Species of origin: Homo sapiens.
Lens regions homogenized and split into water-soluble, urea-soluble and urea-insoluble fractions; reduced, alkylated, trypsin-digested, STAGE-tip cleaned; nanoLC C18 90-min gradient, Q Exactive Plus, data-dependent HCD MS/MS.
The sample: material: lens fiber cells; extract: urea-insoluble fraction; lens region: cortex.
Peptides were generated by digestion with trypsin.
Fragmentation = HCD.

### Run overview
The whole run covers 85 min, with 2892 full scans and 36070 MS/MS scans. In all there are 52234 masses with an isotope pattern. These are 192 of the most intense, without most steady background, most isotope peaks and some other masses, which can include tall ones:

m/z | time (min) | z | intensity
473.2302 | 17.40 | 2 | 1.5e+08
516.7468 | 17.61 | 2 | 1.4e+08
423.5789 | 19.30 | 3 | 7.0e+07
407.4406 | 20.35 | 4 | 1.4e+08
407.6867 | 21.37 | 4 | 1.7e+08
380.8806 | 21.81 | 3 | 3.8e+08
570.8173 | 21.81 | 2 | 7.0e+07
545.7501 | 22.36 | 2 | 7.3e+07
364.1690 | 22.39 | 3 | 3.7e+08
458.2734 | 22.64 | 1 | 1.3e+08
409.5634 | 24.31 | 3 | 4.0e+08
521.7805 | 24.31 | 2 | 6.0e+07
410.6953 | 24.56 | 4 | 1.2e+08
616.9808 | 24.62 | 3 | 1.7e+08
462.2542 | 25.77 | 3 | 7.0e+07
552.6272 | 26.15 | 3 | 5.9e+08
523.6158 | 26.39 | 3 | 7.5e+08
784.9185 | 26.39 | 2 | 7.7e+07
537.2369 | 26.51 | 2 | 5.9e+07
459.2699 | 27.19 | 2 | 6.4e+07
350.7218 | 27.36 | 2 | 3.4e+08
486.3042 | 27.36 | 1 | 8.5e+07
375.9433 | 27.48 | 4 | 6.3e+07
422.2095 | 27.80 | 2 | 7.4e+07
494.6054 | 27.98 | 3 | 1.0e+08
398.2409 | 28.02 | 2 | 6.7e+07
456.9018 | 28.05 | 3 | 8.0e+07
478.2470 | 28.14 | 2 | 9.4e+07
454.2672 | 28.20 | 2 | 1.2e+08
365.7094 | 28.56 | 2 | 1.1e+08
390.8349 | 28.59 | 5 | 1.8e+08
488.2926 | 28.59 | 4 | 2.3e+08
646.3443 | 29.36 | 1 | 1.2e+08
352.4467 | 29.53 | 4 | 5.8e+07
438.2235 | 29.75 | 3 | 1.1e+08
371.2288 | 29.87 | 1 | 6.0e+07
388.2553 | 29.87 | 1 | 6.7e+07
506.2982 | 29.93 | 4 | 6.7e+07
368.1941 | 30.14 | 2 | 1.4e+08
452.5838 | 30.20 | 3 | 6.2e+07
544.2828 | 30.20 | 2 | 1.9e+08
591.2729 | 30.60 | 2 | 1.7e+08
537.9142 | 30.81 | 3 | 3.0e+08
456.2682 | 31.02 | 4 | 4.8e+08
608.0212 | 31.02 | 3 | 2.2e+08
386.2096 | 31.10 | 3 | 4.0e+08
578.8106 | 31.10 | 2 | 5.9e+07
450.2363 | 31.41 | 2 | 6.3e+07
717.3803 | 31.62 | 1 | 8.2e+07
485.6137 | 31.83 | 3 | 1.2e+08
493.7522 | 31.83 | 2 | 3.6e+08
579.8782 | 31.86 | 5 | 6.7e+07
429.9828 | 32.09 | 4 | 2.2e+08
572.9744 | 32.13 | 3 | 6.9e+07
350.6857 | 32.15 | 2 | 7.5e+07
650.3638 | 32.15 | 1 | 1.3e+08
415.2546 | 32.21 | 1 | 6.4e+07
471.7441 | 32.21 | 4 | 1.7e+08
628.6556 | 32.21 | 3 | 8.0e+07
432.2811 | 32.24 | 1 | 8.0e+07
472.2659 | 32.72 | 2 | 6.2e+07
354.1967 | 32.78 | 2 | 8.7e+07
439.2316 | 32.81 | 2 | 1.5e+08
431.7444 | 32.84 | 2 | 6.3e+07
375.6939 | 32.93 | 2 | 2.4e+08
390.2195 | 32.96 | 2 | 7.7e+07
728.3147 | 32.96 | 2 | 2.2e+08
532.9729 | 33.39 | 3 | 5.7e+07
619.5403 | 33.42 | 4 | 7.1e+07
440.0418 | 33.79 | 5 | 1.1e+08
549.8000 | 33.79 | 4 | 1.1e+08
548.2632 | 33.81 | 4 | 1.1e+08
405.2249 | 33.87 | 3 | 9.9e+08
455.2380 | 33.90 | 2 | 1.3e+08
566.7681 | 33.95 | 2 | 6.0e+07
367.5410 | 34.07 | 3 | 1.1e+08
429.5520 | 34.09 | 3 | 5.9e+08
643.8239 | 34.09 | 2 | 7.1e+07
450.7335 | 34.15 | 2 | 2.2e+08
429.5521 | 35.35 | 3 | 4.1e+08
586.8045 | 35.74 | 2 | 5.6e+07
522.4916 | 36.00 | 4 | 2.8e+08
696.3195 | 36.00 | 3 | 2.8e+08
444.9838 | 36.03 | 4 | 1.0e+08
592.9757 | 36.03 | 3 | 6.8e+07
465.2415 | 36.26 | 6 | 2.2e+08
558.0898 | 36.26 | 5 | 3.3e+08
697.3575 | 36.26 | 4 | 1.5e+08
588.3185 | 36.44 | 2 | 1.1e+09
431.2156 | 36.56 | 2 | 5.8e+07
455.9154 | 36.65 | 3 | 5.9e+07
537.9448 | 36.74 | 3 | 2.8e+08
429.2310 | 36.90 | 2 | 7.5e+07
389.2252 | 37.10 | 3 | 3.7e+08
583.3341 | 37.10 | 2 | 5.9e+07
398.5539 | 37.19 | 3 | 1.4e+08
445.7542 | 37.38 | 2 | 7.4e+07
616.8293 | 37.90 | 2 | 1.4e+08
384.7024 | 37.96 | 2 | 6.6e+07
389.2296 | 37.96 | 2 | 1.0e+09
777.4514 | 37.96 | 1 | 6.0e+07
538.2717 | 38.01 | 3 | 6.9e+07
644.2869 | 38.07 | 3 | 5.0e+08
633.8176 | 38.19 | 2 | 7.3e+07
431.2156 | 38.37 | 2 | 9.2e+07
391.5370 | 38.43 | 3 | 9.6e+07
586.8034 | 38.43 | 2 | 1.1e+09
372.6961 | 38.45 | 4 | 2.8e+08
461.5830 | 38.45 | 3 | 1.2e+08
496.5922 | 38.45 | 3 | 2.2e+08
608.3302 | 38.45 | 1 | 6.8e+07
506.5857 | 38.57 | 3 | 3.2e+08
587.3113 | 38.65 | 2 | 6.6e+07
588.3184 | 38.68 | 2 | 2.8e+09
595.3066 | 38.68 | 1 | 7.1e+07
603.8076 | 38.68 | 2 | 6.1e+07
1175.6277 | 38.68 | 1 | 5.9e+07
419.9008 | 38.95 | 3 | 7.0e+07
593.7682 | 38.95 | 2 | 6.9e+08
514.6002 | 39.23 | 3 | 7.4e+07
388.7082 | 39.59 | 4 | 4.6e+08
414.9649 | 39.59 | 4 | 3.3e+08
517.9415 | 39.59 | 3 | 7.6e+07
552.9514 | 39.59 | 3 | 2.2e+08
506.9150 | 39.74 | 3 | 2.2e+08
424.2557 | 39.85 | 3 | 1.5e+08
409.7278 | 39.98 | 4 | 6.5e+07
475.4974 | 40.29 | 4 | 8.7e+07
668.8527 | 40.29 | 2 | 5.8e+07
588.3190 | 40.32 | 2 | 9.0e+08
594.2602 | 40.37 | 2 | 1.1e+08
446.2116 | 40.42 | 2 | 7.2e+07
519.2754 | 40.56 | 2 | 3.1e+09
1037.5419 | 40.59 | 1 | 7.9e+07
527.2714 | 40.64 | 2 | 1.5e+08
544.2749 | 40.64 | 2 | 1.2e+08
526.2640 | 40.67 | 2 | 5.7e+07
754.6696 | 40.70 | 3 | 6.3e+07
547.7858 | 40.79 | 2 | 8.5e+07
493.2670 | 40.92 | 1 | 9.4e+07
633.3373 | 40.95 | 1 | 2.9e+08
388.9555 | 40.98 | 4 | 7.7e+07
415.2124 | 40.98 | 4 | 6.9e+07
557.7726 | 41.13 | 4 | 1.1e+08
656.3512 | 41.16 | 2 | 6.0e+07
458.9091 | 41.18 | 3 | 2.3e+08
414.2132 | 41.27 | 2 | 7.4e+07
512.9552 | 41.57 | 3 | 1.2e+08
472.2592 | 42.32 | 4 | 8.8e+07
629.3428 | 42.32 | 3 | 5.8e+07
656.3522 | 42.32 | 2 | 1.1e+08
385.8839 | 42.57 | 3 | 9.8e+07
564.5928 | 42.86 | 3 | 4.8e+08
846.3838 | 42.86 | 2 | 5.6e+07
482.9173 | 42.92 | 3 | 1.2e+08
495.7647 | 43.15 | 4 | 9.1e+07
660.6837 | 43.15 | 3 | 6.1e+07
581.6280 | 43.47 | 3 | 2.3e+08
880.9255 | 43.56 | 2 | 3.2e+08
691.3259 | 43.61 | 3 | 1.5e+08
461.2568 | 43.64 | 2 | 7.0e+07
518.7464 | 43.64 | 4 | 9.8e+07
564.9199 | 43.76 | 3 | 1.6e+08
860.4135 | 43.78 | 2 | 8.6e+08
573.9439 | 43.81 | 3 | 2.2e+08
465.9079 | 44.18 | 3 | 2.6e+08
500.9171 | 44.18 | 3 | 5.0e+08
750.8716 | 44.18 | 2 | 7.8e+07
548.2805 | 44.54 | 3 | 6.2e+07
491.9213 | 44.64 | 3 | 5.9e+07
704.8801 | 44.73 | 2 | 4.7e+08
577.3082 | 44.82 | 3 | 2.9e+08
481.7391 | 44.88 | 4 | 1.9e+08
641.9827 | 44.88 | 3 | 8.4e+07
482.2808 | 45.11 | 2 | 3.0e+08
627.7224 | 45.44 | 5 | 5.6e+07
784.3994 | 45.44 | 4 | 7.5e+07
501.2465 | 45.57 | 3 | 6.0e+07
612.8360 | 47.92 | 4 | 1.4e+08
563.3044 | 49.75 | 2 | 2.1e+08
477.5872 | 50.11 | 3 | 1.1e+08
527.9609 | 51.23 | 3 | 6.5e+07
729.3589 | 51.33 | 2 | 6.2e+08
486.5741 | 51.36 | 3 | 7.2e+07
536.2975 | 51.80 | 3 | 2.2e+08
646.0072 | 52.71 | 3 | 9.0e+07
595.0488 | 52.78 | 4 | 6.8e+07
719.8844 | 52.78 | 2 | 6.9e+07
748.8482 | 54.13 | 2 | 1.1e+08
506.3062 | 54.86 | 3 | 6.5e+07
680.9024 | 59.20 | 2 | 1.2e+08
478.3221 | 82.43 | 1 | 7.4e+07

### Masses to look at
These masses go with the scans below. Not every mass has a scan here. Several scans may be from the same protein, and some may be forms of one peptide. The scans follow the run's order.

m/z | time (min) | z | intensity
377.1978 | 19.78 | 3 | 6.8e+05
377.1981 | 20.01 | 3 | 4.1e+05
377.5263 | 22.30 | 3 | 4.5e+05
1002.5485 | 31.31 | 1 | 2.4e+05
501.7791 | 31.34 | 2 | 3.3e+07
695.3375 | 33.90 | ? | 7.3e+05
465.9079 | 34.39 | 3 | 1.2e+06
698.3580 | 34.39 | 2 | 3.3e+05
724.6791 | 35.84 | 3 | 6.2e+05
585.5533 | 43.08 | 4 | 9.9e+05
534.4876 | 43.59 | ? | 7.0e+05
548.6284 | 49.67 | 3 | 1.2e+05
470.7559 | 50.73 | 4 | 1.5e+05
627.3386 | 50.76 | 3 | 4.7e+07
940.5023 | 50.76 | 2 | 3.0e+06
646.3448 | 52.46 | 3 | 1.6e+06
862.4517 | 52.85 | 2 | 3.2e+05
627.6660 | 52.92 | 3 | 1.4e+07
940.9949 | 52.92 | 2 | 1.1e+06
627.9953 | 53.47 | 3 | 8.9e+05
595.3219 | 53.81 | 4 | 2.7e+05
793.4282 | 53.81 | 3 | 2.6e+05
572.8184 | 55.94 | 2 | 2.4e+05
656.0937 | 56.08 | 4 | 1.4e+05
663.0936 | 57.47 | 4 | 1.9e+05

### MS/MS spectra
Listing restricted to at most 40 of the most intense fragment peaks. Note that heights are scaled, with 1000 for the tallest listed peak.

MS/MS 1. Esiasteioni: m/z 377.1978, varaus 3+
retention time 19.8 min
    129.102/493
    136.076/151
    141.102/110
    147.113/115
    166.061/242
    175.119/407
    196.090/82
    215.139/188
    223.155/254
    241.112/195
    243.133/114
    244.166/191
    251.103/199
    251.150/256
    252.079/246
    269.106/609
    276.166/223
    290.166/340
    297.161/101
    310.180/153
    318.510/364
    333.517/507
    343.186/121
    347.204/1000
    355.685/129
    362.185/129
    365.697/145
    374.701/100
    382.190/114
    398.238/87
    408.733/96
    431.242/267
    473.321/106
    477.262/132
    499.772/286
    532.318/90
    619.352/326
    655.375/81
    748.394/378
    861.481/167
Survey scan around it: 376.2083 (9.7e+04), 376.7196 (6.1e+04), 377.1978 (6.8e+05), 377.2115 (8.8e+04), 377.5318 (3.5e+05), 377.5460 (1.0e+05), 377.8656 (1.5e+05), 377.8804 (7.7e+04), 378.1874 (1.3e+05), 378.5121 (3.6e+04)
Call: MHLESK(+57.02)ATR (confidence 90%)
Source protein: Phakinin (BFSP2, Q13515)
Peak labels:
347.204  y3
269.106  b2
333.517  y8^3
175.119  y1
748.394  y6
619.352  y5
499.772  y8^2
431.242  y7^2
251.150  HL internal
223.155  HL-CO internal
276.166  y2
241.112  a2
215.139  LE-CO internal
861.481  y7
310.180  y5^2
365.697  y6-H2O^2
243.133  LE internal
382.190  b3
374.701  y6^2
532.318  y4

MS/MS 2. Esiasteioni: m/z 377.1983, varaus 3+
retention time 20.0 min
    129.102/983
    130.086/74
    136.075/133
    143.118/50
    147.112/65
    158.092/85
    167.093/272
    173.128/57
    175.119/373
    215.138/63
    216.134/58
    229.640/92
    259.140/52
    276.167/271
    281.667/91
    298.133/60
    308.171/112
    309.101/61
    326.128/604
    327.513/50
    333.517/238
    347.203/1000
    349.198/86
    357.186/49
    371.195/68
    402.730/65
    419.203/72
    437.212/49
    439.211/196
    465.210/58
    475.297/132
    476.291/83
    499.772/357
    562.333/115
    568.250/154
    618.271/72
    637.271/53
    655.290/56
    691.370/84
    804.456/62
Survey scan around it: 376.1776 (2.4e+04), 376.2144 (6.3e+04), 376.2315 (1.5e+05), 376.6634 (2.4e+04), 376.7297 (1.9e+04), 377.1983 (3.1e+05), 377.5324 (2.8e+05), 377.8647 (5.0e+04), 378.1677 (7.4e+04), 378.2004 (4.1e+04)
Same precursor as scan 1 and at about the same time. A modification may sit on another residue here, which would move the fragments between the two sites. Shared peaks include scan 1's y1, y2, y3, y8^2 and y8^3.
Call: MH(+57.02)LESKATR (confidence 80%) / (+57.02)-MHLESKATR (confidence 10%)
The doubt is over which residue is modified.
Source protein: Phakinin (BFSP2, Q13515)
Peak labels (top candidate):
347.203  y3
326.128  b2
175.119  y1
499.772  y8^2
276.167  y2
333.517  y8^3
439.211  b3
568.250  b4
475.297  y4
562.333  y5
308.171  H(+57.02)L internal
229.640  y4-NH3^2
281.667  y5^2
158.092  y1-NH3
691.370  y6
419.203  b7-NH3^2
371.195  precursor-H2O^3
402.730  y7^2
804.456  y7
298.133  a2
216.134  SK internal
655.290  b5
637.271  b5-H2O
259.140  y2-NH3
437.212  H(+57.02)LE internal

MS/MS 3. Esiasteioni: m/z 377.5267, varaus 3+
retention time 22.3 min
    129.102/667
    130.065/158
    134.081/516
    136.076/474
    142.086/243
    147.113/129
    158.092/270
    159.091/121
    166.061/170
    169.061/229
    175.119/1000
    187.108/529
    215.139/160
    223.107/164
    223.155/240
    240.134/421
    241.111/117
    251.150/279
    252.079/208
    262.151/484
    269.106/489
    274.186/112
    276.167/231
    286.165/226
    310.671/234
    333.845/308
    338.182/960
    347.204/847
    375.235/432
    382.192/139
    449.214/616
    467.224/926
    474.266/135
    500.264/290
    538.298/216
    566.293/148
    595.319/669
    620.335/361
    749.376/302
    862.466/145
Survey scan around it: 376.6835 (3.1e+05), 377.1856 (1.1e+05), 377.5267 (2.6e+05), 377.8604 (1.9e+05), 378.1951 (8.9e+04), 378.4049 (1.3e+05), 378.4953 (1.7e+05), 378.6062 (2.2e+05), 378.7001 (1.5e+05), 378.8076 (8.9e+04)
Relative to scan 1, the neutral mass is about 0.99 Da heavier. Recurring here: that scan's b2, b3, y1, y2 and y3. Moved by the same mass, divided by the ion's charge: scan 1's y5 to 620.335, y5^2 to 310.671, y6 to 749.376, y7 to 862.466, y8^2 to 500.264.
Call: MHLESK(+58.01)ATR (confidence 75%)
Source protein: Phakinin (BFSP2, Q13515), if the peptide is right
Peak labels:
175.119  y1
467.224  HLES internal
347.204  y3
269.106  b2
620.335  y5
333.845  y8^3
749.376  y6
500.264  y8^2
158.092  y1-NH3
310.671  y5^2
276.167  y2
862.466  y7
382.192  b3
241.111  a2

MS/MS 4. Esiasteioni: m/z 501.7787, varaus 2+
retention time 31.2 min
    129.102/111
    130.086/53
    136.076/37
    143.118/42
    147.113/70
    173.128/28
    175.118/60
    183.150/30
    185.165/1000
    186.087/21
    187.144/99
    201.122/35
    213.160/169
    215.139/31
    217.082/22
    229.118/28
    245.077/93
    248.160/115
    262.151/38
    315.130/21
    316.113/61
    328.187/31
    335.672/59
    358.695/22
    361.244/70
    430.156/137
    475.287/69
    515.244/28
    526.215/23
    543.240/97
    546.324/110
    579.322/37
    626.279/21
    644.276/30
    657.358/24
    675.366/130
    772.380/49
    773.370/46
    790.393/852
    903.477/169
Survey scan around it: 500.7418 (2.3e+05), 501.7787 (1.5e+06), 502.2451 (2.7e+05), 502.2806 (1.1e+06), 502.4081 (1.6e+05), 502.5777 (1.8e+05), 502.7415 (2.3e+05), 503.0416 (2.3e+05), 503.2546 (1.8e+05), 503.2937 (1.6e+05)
Call: VIDEANLTK (confidence 99%)
Source protein: Phakinin (BFSP2, Q13515)
Peak labels:
185.165  a2
790.393  y7
213.160  b2
903.477  y8
430.156  DEAN internal
675.366  y6
248.160  y2
129.102  y1-H2O
546.324  y5
187.144  LT-CO internal
245.077  DE internal
361.244  y3
147.113  y1
475.287  y4
316.113  DEA internal
130.086  y1-NH3
772.380  y7-H2O
773.370  y7-NH3
201.122  ID-CO internal
328.187  b3
215.139  LT internal
229.118  ID internal
657.358  y6-H2O
217.082  DE-CO internal
315.130  EAN internal
186.087  AN internal

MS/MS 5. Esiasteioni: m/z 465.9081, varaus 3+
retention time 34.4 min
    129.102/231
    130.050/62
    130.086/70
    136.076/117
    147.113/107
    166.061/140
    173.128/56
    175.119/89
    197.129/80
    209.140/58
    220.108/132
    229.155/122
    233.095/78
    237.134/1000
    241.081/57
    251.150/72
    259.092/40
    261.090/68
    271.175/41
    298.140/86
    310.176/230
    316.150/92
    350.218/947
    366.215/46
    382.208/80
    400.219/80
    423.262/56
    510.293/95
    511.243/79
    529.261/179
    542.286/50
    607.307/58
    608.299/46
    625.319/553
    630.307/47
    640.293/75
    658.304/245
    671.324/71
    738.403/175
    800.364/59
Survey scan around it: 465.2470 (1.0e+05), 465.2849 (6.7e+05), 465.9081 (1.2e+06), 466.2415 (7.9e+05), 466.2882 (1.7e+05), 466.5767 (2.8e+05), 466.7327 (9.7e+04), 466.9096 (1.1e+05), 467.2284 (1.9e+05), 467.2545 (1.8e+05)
Call: KAAEEEIN(+0.98)SLYK (confidence 99%)
Source protein: Phakinin (BFSP2, Q13515)
Peak labels:
625.319  y5
658.304  b6
129.102  y1-H2O
310.176  y2
529.261  b5
738.403  y6
136.076  imm Y
147.113  y1
510.293  y4
316.150  IN(+0.98)S internal
298.140  IN(+0.98)S-H2O internal
400.219  b4
382.208  b4-H2O
640.293  b6-H2O
130.086  y1-NH3
607.307  y5-H2O
423.262  y3
630.307  a6
271.175  b3

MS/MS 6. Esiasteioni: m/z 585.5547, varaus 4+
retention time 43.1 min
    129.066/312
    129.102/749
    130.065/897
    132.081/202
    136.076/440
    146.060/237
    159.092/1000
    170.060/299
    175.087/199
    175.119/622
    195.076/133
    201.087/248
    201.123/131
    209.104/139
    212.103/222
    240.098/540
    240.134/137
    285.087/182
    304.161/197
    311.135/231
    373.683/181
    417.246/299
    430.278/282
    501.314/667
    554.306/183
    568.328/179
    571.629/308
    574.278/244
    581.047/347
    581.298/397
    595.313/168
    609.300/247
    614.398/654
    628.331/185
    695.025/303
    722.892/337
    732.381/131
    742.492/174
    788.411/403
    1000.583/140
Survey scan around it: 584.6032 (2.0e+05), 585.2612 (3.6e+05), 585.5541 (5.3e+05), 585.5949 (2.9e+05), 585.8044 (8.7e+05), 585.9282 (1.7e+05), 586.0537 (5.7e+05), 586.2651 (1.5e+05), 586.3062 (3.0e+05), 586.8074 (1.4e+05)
Call: QQAEVAHMSQTQEEKLAAALR (confidence 99%)
Source protein: Phakinin (BFSP2, Q13515)
Peak labels:
501.314  y5
614.398  y6
175.119  y1
240.098  b2-NH3
788.411  y14^2
581.298  precursor-NH3^4
581.047  precursor-H2O^4
722.892  y13^2
571.629  y15^3
695.025  y19^3
430.278  y4
201.087  AE internal
609.300  b6-H2O
311.135  b3-NH3
628.331  y17^3
373.683  b7-H2O^2
742.492  y7
595.313  y16^3
1000.583  y9
209.104  AH internal

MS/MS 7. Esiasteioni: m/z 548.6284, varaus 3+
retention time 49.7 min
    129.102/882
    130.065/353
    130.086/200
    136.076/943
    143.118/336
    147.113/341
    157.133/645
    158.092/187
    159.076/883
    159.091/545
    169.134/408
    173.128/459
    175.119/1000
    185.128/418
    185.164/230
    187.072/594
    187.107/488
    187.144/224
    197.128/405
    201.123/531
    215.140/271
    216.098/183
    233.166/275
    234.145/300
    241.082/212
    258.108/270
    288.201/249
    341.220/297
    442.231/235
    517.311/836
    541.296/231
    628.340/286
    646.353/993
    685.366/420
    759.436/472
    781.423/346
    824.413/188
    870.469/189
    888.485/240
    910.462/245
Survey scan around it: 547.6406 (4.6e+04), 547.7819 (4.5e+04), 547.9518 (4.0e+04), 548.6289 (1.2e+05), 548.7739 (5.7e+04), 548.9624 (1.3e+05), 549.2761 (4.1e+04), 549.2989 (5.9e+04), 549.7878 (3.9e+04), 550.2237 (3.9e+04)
Call: ALEQVSQELETQLR (confidence 99%)
Source protein: Phakinin (BFSP2, Q13515)
Peak labels:
175.119  y1
646.353  y5
517.311  y4
157.133  a2
759.436  y6
185.128  b2
628.340  b6
288.201  y2
888.485  y7
442.231  b4
541.296  b5
870.469  y7-H2O
158.092  y1-NH3

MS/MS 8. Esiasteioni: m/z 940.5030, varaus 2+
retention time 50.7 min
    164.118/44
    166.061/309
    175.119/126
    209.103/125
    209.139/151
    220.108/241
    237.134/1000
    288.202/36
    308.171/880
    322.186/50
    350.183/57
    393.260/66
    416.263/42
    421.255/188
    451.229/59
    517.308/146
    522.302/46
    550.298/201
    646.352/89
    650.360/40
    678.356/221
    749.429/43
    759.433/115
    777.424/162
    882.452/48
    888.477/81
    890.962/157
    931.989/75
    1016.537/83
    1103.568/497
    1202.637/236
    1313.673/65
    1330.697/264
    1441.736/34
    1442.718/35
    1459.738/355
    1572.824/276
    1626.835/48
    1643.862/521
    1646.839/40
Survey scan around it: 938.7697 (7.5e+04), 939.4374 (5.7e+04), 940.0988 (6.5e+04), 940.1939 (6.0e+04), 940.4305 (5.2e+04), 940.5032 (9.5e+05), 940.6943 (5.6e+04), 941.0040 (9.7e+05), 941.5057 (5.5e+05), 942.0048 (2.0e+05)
Compared with scan 7, this peptide measures about 236.13 Da heavier. Shared peaks include scan 7's y1, y2, y4, y5, y6 and y7. Moved by the same mass: scan 7's b2 to 421.255 (b4 here), b4 to 678.356 (b6 here), b5 to 777.424 (b7 here).
Call: VHALEQVSQELETQLR (confidence 99%)
Source protein: Phakinin (BFSP2, Q13515)
Peak labels:
237.134  b2
308.171  b3
1643.862  y14
1103.568  y9
1459.738  y12
1572.824  y13
1330.697  y11
1202.637  y10
678.356  b6
550.298  b5
421.255  b4
777.424  b7
890.962  y15^2
209.139  a2
517.308  y4
175.119  y1
209.103  HA internal
759.433  y6
646.352  y5
1016.537  y8
888.477  y7
931.989  precursor-NH3^2
393.260  a4
1313.673  y11-NH3
451.229  HALE internal
322.186  HAL internal
882.452  y15-NH3^2
1626.835  y14-NH3
522.302  a5
749.429  a7
416.263  y3
650.360  a6
288.202  y2
1442.718  y12-NH3
1441.736  y12-H2O

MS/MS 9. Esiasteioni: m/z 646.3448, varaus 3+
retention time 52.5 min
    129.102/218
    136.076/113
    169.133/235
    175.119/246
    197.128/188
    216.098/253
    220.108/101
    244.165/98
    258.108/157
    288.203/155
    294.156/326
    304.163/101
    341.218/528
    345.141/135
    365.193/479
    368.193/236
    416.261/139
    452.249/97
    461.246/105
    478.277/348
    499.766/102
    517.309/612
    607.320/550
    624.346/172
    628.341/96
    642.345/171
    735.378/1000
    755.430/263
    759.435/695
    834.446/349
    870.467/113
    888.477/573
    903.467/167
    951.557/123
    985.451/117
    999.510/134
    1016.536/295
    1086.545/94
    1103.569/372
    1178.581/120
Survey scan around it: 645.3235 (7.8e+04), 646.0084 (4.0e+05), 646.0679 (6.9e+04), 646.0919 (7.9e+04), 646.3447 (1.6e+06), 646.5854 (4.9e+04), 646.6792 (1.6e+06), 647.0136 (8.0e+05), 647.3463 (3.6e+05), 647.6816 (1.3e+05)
Relative to scan 8, this peptide measures about 57.02 Da heavier. The peaks in common include that scan's y1, y2, y3, y4, y6, y7, y8 and y9. Shifted by that mass: scan 8's b2 to 294.156, b3 to 365.193, b4 to 478.277, b5 to 607.320, b6 to 735.378.
Call: (+57.02)-VHALEQVSQELETQLR (confidence 65%) / VH(+57.02)ALEQVSQELETQLR (confidence 10%)
The doubt is over which residue is modified.
Source protein: Phakinin (BFSP2, Q13515), if the peptide is right
Peak labels (top candidate):
735.378  b6
759.435  y6
517.309  y4
888.477  y7
607.320  b5
365.193  b3
1103.569  y9
834.446  b7
478.277  b4
294.156  b2
1016.536  y8
216.098  SQ internal
175.119  y1
368.193  b6^2
129.102  a1
903.467  b8-H2O
258.108  EQ internal
288.203  y2
416.261  y3
345.141  SQE internal
999.510  y8-NH3
1178.581  b10
870.467  y7-H2O
461.246  b8^2
499.766  y8-H2O^2
304.163  b5^2
628.341  y5-H2O
1086.545  y9-NH3

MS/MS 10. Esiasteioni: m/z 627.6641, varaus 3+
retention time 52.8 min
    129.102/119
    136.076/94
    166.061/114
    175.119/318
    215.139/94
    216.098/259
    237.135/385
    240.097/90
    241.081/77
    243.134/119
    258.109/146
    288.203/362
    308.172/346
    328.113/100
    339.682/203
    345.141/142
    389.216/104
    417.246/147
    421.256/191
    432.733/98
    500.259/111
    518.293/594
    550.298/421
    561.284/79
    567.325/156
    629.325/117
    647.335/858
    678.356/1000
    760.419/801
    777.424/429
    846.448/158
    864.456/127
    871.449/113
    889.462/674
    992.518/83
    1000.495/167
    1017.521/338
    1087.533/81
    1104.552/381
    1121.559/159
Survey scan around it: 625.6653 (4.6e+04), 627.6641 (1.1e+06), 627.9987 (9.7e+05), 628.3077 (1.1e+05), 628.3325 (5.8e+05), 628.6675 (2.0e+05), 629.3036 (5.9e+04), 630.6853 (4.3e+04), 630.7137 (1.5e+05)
Against scan 8, this peptide measures about 0.98 Da heavier. Recurring here: that scan's b2, b3, b4, b5, b6, b7, y1 and y2. Moved by the same mass: scan 8's y3 to 417.246, y4 to 518.293, y5 to 647.335, y6 to 760.419, y7 to 889.462.
Call: VHALEQVSQELETQ(+0.98)LR (confidence 98%)
Source protein: Phakinin (BFSP2, Q13515)
Peak labels:
678.356  b6
647.335  y5
760.419  y6
889.462  y7
518.293  y4
777.424  b7
550.298  b5
237.135  b2
1104.552  y9
288.203  y2
308.172  b3
1017.521  y8
175.119  y1
216.098  SQ internal
339.682  b6^2
421.256  b4
1000.495  y8-NH3
1121.559  b10
846.448  b8-H2O
417.246  y3
258.109  EQ internal
345.141  SQE internal
864.456  b8
243.134  LE internal
629.325  y5-H2O
871.449  y7-H2O
500.259  y8-H2O^2
389.216  b7^2
432.733  b8^2
215.139  LE-CO internal
240.097  EQ-H2O internal
992.518  b9
1087.533  y9-NH3
561.284  b10^2

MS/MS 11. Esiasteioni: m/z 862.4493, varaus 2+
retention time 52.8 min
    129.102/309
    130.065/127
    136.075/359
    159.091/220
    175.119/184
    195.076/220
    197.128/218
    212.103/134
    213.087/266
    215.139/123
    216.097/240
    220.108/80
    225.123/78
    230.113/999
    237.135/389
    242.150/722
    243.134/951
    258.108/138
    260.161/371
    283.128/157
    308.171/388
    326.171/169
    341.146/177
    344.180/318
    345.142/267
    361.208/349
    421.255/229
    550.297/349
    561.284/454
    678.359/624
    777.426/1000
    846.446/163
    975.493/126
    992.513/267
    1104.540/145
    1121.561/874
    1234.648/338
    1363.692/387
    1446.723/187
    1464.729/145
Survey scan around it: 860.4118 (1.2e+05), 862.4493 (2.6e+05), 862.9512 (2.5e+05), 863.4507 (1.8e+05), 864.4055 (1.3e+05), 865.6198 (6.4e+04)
Compared with scan 8, this peptide measures about 156.11 Da lighter. Shared peaks include that scan's b2, b3, b4, b5, b6 and b7. Shifted by that mass: that scan's y3 to 260.161 (y2 here), y4 to 361.208 (y3 here).
Call: VHALEQVSQELETQL (confidence 99%)
Source protein: Phakinin (BFSP2, Q13515)
Peak labels:
777.426  b7
230.113  TQ internal
243.134  y2-NH3
1121.561  b10
242.150  y2-H2O
678.359  b6
561.284  b10^2
237.135  b2
308.171  b3
1363.692  b12
260.161  y2
361.208  y3
550.297  b5
1234.648  b11
344.180  y3-NH3
345.142  SQE internal
992.513  b9
216.097  SQ internal
421.255  b4
1446.723  b13-H2O
846.446  b8-H2O
1464.729  b13
1104.540  b10-NH3
258.108  EQ internal
212.103  TQ-H2O internal
975.493  b9-NH3

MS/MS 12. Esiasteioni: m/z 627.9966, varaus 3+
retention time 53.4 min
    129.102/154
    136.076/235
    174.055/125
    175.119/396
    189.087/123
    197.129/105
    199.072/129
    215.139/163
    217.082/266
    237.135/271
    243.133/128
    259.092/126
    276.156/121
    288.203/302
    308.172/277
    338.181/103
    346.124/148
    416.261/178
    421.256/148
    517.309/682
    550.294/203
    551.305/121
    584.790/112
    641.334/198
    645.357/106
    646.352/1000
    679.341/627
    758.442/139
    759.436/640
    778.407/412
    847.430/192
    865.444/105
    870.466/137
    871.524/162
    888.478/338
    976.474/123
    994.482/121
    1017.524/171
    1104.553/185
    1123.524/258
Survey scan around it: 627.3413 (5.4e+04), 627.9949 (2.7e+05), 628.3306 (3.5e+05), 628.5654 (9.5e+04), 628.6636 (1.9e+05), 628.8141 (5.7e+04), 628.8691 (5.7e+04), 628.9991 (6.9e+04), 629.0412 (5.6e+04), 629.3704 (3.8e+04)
Against scan 10, this peptide measures about 1.00 Da heavier. The peaks in common include that scan's b2, b3, b4, b5, y1, y2, y8 and y9. Moved by the same mass: that scan's b6 to 679.341, b7 to 778.407, b8 to 865.444.
Call: VHALEQ(+0.98)VSQ(+0.98)ELETQLR (confidence 98%)
Source protein: Phakinin (BFSP2, Q13515)
Peak labels:
646.352  y5
517.309  y4
759.436  y6
679.341  b6
778.407  b7
175.119  y1
888.478  y7
288.203  y2
308.172  b3
237.135  b2
217.082  SQ(+0.98) internal
1123.524  b10
550.294  b5
847.430  b8-H2O
1104.553  y9
416.261  y3
1017.524  y8
215.139  LE-CO internal
421.256  b4
346.124  SQ(+0.98)E internal
870.466  y7-H2O
199.072  SQ(+0.98)-H2O internal
243.133  LE internal
259.092  EQ(+0.98) internal
189.087  SQ(+0.98)-CO internal
976.474  b9-H2O
994.482  b9
865.444  b8

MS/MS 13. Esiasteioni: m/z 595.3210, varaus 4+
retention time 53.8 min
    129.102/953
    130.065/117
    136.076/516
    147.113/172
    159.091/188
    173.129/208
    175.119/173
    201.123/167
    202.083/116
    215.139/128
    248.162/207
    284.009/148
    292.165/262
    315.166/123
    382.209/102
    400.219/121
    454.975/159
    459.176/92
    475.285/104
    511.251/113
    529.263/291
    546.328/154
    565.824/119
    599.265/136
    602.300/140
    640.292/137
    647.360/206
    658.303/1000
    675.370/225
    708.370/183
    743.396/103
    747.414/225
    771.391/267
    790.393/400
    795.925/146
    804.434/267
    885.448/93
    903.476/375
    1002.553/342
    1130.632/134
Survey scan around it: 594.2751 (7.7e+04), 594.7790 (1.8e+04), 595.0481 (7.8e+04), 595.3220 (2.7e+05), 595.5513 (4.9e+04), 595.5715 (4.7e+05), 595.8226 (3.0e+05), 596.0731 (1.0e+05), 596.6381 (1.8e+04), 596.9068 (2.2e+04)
Compared with scan 4, the neutral mass is about 1375.71 Da heavier. Recurring here: that scan's y1, y2, y4, y5, y6, y7 and y8.
Call: KAAEEEINSLYKVIDEANLTK (confidence 99%)
Source protein: Phakinin (BFSP2, Q13515)
Peak labels:
658.303  b6
129.102  y1-H2O
136.076  imm Y
790.393  y7
903.476  y8
1002.553  y9
529.263  b5
804.434  y14^2
771.391  b7
292.165  YK internal
675.370  y6
747.414  y13^2
173.129  SL-CO internal
248.162  y2
647.360  y11^2
147.113  y1
201.123  SL internal
546.328  y5
795.925  y14-NH3^2
640.292  b6-H2O
1130.632  y10
215.139  LT internal
315.166  INS internal
400.219  b4
565.824  y10^2
202.083  NS internal
511.251  b5-H2O
475.285  y4
743.396  a7
382.209  b4-H2O
459.176  AEEE internal

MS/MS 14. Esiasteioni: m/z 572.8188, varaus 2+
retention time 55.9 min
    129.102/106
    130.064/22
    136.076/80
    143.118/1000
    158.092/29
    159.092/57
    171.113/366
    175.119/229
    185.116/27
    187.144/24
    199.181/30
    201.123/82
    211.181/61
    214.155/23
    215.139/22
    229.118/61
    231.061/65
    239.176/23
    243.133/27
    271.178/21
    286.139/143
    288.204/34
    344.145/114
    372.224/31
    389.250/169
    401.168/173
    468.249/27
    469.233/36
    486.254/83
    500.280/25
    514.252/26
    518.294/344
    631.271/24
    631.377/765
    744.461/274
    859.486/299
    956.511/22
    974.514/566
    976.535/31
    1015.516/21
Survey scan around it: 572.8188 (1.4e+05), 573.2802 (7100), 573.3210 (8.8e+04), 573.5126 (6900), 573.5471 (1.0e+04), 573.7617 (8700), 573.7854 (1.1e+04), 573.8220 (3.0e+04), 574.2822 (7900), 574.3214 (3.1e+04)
Call: GLDDILETIR (confidence 99%)
Source protein: Phakinin (BFSP2, Q13515)
Peak labels:
143.118  a2
631.377  y5
974.514  y8
171.113  b2
518.294  y4
859.486  y7
744.461  y6
175.119  y1
401.168  b4
389.250  y3
286.139  b3
344.145  LDD internal
486.254  a5
201.123  LD-CO internal
231.061  DD internal
229.118  LD internal
288.204  y2
372.224  y3-NH3
158.092  y1-NH3
243.133  LE internal
514.252  b5
500.280  y4-H2O
187.144  TI-CO internal
215.139  TI internal
956.511  y8-H2O
271.178  y2-NH3

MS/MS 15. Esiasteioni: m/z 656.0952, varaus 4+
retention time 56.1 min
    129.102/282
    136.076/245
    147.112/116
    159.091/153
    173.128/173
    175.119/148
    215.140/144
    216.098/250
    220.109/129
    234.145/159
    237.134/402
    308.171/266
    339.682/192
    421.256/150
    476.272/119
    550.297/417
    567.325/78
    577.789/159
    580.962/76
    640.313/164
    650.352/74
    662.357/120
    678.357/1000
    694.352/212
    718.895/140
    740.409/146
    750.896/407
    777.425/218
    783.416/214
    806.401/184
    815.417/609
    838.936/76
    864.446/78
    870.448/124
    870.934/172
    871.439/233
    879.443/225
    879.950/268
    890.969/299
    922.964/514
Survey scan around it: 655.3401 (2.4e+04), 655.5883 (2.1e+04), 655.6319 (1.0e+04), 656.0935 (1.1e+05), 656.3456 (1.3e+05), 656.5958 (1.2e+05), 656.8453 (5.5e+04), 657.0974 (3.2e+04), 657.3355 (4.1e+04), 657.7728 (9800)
Compared with scan 8, this peptide measures about 741.36 Da heavier. Shared peaks include scan 8's b2, b3, b4, b5, b6 and b7.
Call: VHALEQVSQELETQLRM(+15.99)HLESK (confidence 98%)
Source protein: Phakinin (BFSP2, Q13515)
Peak labels:
678.357  b6
815.417  y13^2
922.964  y15^2
550.297  b5
750.896  y12^2
237.134  b2
129.102  y1-H2O
879.950  y14^2 13C
308.171  b3
216.098  SQ internal
871.439  y14-NH3^2 13C
879.443  y14^2
777.425  b7
783.416  y13-CH4SO^2
694.352  y11^2
339.682  b6^2
870.934  y14-NH3^2
234.145  y2
421.256  b4
718.895  y12-CH4SO^2
870.448  y14-H2O^2
662.357  y11-CH4SO^2
476.272  y4
147.112  y1

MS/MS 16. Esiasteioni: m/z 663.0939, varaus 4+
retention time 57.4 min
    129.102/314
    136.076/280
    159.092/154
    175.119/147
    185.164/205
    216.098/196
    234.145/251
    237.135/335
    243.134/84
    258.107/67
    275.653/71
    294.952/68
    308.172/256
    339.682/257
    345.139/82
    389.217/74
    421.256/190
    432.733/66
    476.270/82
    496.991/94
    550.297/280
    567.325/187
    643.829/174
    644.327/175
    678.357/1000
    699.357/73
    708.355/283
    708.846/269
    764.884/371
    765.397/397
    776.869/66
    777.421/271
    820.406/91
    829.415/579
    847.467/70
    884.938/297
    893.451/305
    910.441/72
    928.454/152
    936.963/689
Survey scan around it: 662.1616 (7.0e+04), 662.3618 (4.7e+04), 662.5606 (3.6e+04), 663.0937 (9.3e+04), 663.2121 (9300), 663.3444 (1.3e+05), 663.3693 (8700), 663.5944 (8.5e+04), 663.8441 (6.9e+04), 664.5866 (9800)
Against scan 15, this peptide measures about 27.99 Da heavier. The peaks in common include that scan's b3, b4, b5, b6, b6^2, b7, y2 and y4. Shifted by that mass, divided by the ion's charge: scan 15's y11^2 to 708.355, y13^2 to 829.415, y14^2 to 893.451, y15^2 to 936.963.
Call: VHALEQVSQELET(+27.99)QLRM(+15.99)HLESK (confidence 65%) / VHALEQVSQELET(+27.99)QLRMH(+15.99)LESK (confidence 15%)
The doubt is over which residue is modified.
Source protein: Phakinin (BFSP2, Q13515)
Peak labels (top candidate):
678.357  b6
936.963  y15^2
829.415  y13^2
237.135  b2
129.102  y1-H2O
893.451  y14^2
884.938  y14-NH3^2
708.355  y11^2
550.297  b5
777.421  b7
339.682  b6^2
308.172  b3
234.145  y2
216.098  SQ internal
421.256  b4
644.327  y10^2 13C
643.829  y10^2
928.454  y15-NH3^2
820.406  y13-H2O^2
243.134  LE internal
345.139  SQE internal
476.270  y4
389.217  b7^2
275.653  b5^2
258.107  EQ internal
432.733  b8^2

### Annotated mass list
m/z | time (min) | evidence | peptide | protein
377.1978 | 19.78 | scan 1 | MHLESK(+57.02)ATR | BFSP2
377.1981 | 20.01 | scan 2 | MH(+57.02)LESKATR (site uncertain) | BFSP2
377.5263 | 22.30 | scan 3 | MHLESK(+58.01)ATR (uncertain) | BFSP2, if the peptide is right
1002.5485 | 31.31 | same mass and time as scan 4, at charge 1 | VIDEANLTK | BFSP2
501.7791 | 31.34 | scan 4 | VIDEANLTK | BFSP2
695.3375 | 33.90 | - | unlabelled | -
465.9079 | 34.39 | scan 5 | KAAEEEIN(+0.98)SLYK | BFSP2
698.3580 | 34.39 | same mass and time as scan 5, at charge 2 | KAAEEEIN(+0.98)SLYK | BFSP2
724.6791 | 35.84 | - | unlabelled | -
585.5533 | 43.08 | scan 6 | QQAEVAHMSQTQEEKLAAALR | BFSP2
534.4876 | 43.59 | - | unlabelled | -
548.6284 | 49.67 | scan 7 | ALEQVSQELETQLR | BFSP2
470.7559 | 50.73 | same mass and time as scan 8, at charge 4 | VHALEQVSQELETQLR | BFSP2
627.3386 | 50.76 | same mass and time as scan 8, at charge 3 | VHALEQVSQELETQLR | BFSP2
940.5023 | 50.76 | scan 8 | VHALEQVSQELETQLR | BFSP2
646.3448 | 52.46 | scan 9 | (+57.02)-VHALEQVSQELETQLR (uncertain) | BFSP2, if the peptide is right
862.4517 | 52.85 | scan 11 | VHALEQVSQELETQL | BFSP2
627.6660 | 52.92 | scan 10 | VHALEQVSQELETQ(+0.98)LR | BFSP2
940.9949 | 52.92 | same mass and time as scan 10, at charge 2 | VHALEQVSQELETQ(+0.98)LR | BFSP2
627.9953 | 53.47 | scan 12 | VHALEQ(+0.98)VSQ(+0.98)ELETQLR | BFSP2
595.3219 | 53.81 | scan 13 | KAAEEEINSLYKVIDEANLTK | BFSP2
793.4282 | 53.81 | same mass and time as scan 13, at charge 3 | KAAEEEINSLYKVIDEANLTK | BFSP2
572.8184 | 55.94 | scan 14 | GLDDILETIR | BFSP2
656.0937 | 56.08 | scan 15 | VHALEQVSQELETQLRM(+15.99)HLESK | BFSP2
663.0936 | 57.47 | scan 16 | VHALEQVSQELET(+27.99)QLRM(+15.99)HLESK (site uncertain) | BFSP2

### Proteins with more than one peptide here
- Scans 1, 2, 4, 5, 6, 7, 8, 10, 11, 12, 13, 14, 15 and 16: 10 peptides of Phakinin (BFSP2, Q13515). These scans cover residues 122-146, 200-220, 267-276 and 298-318 of its 415 residues. Scans 3 and 9 may belong here too.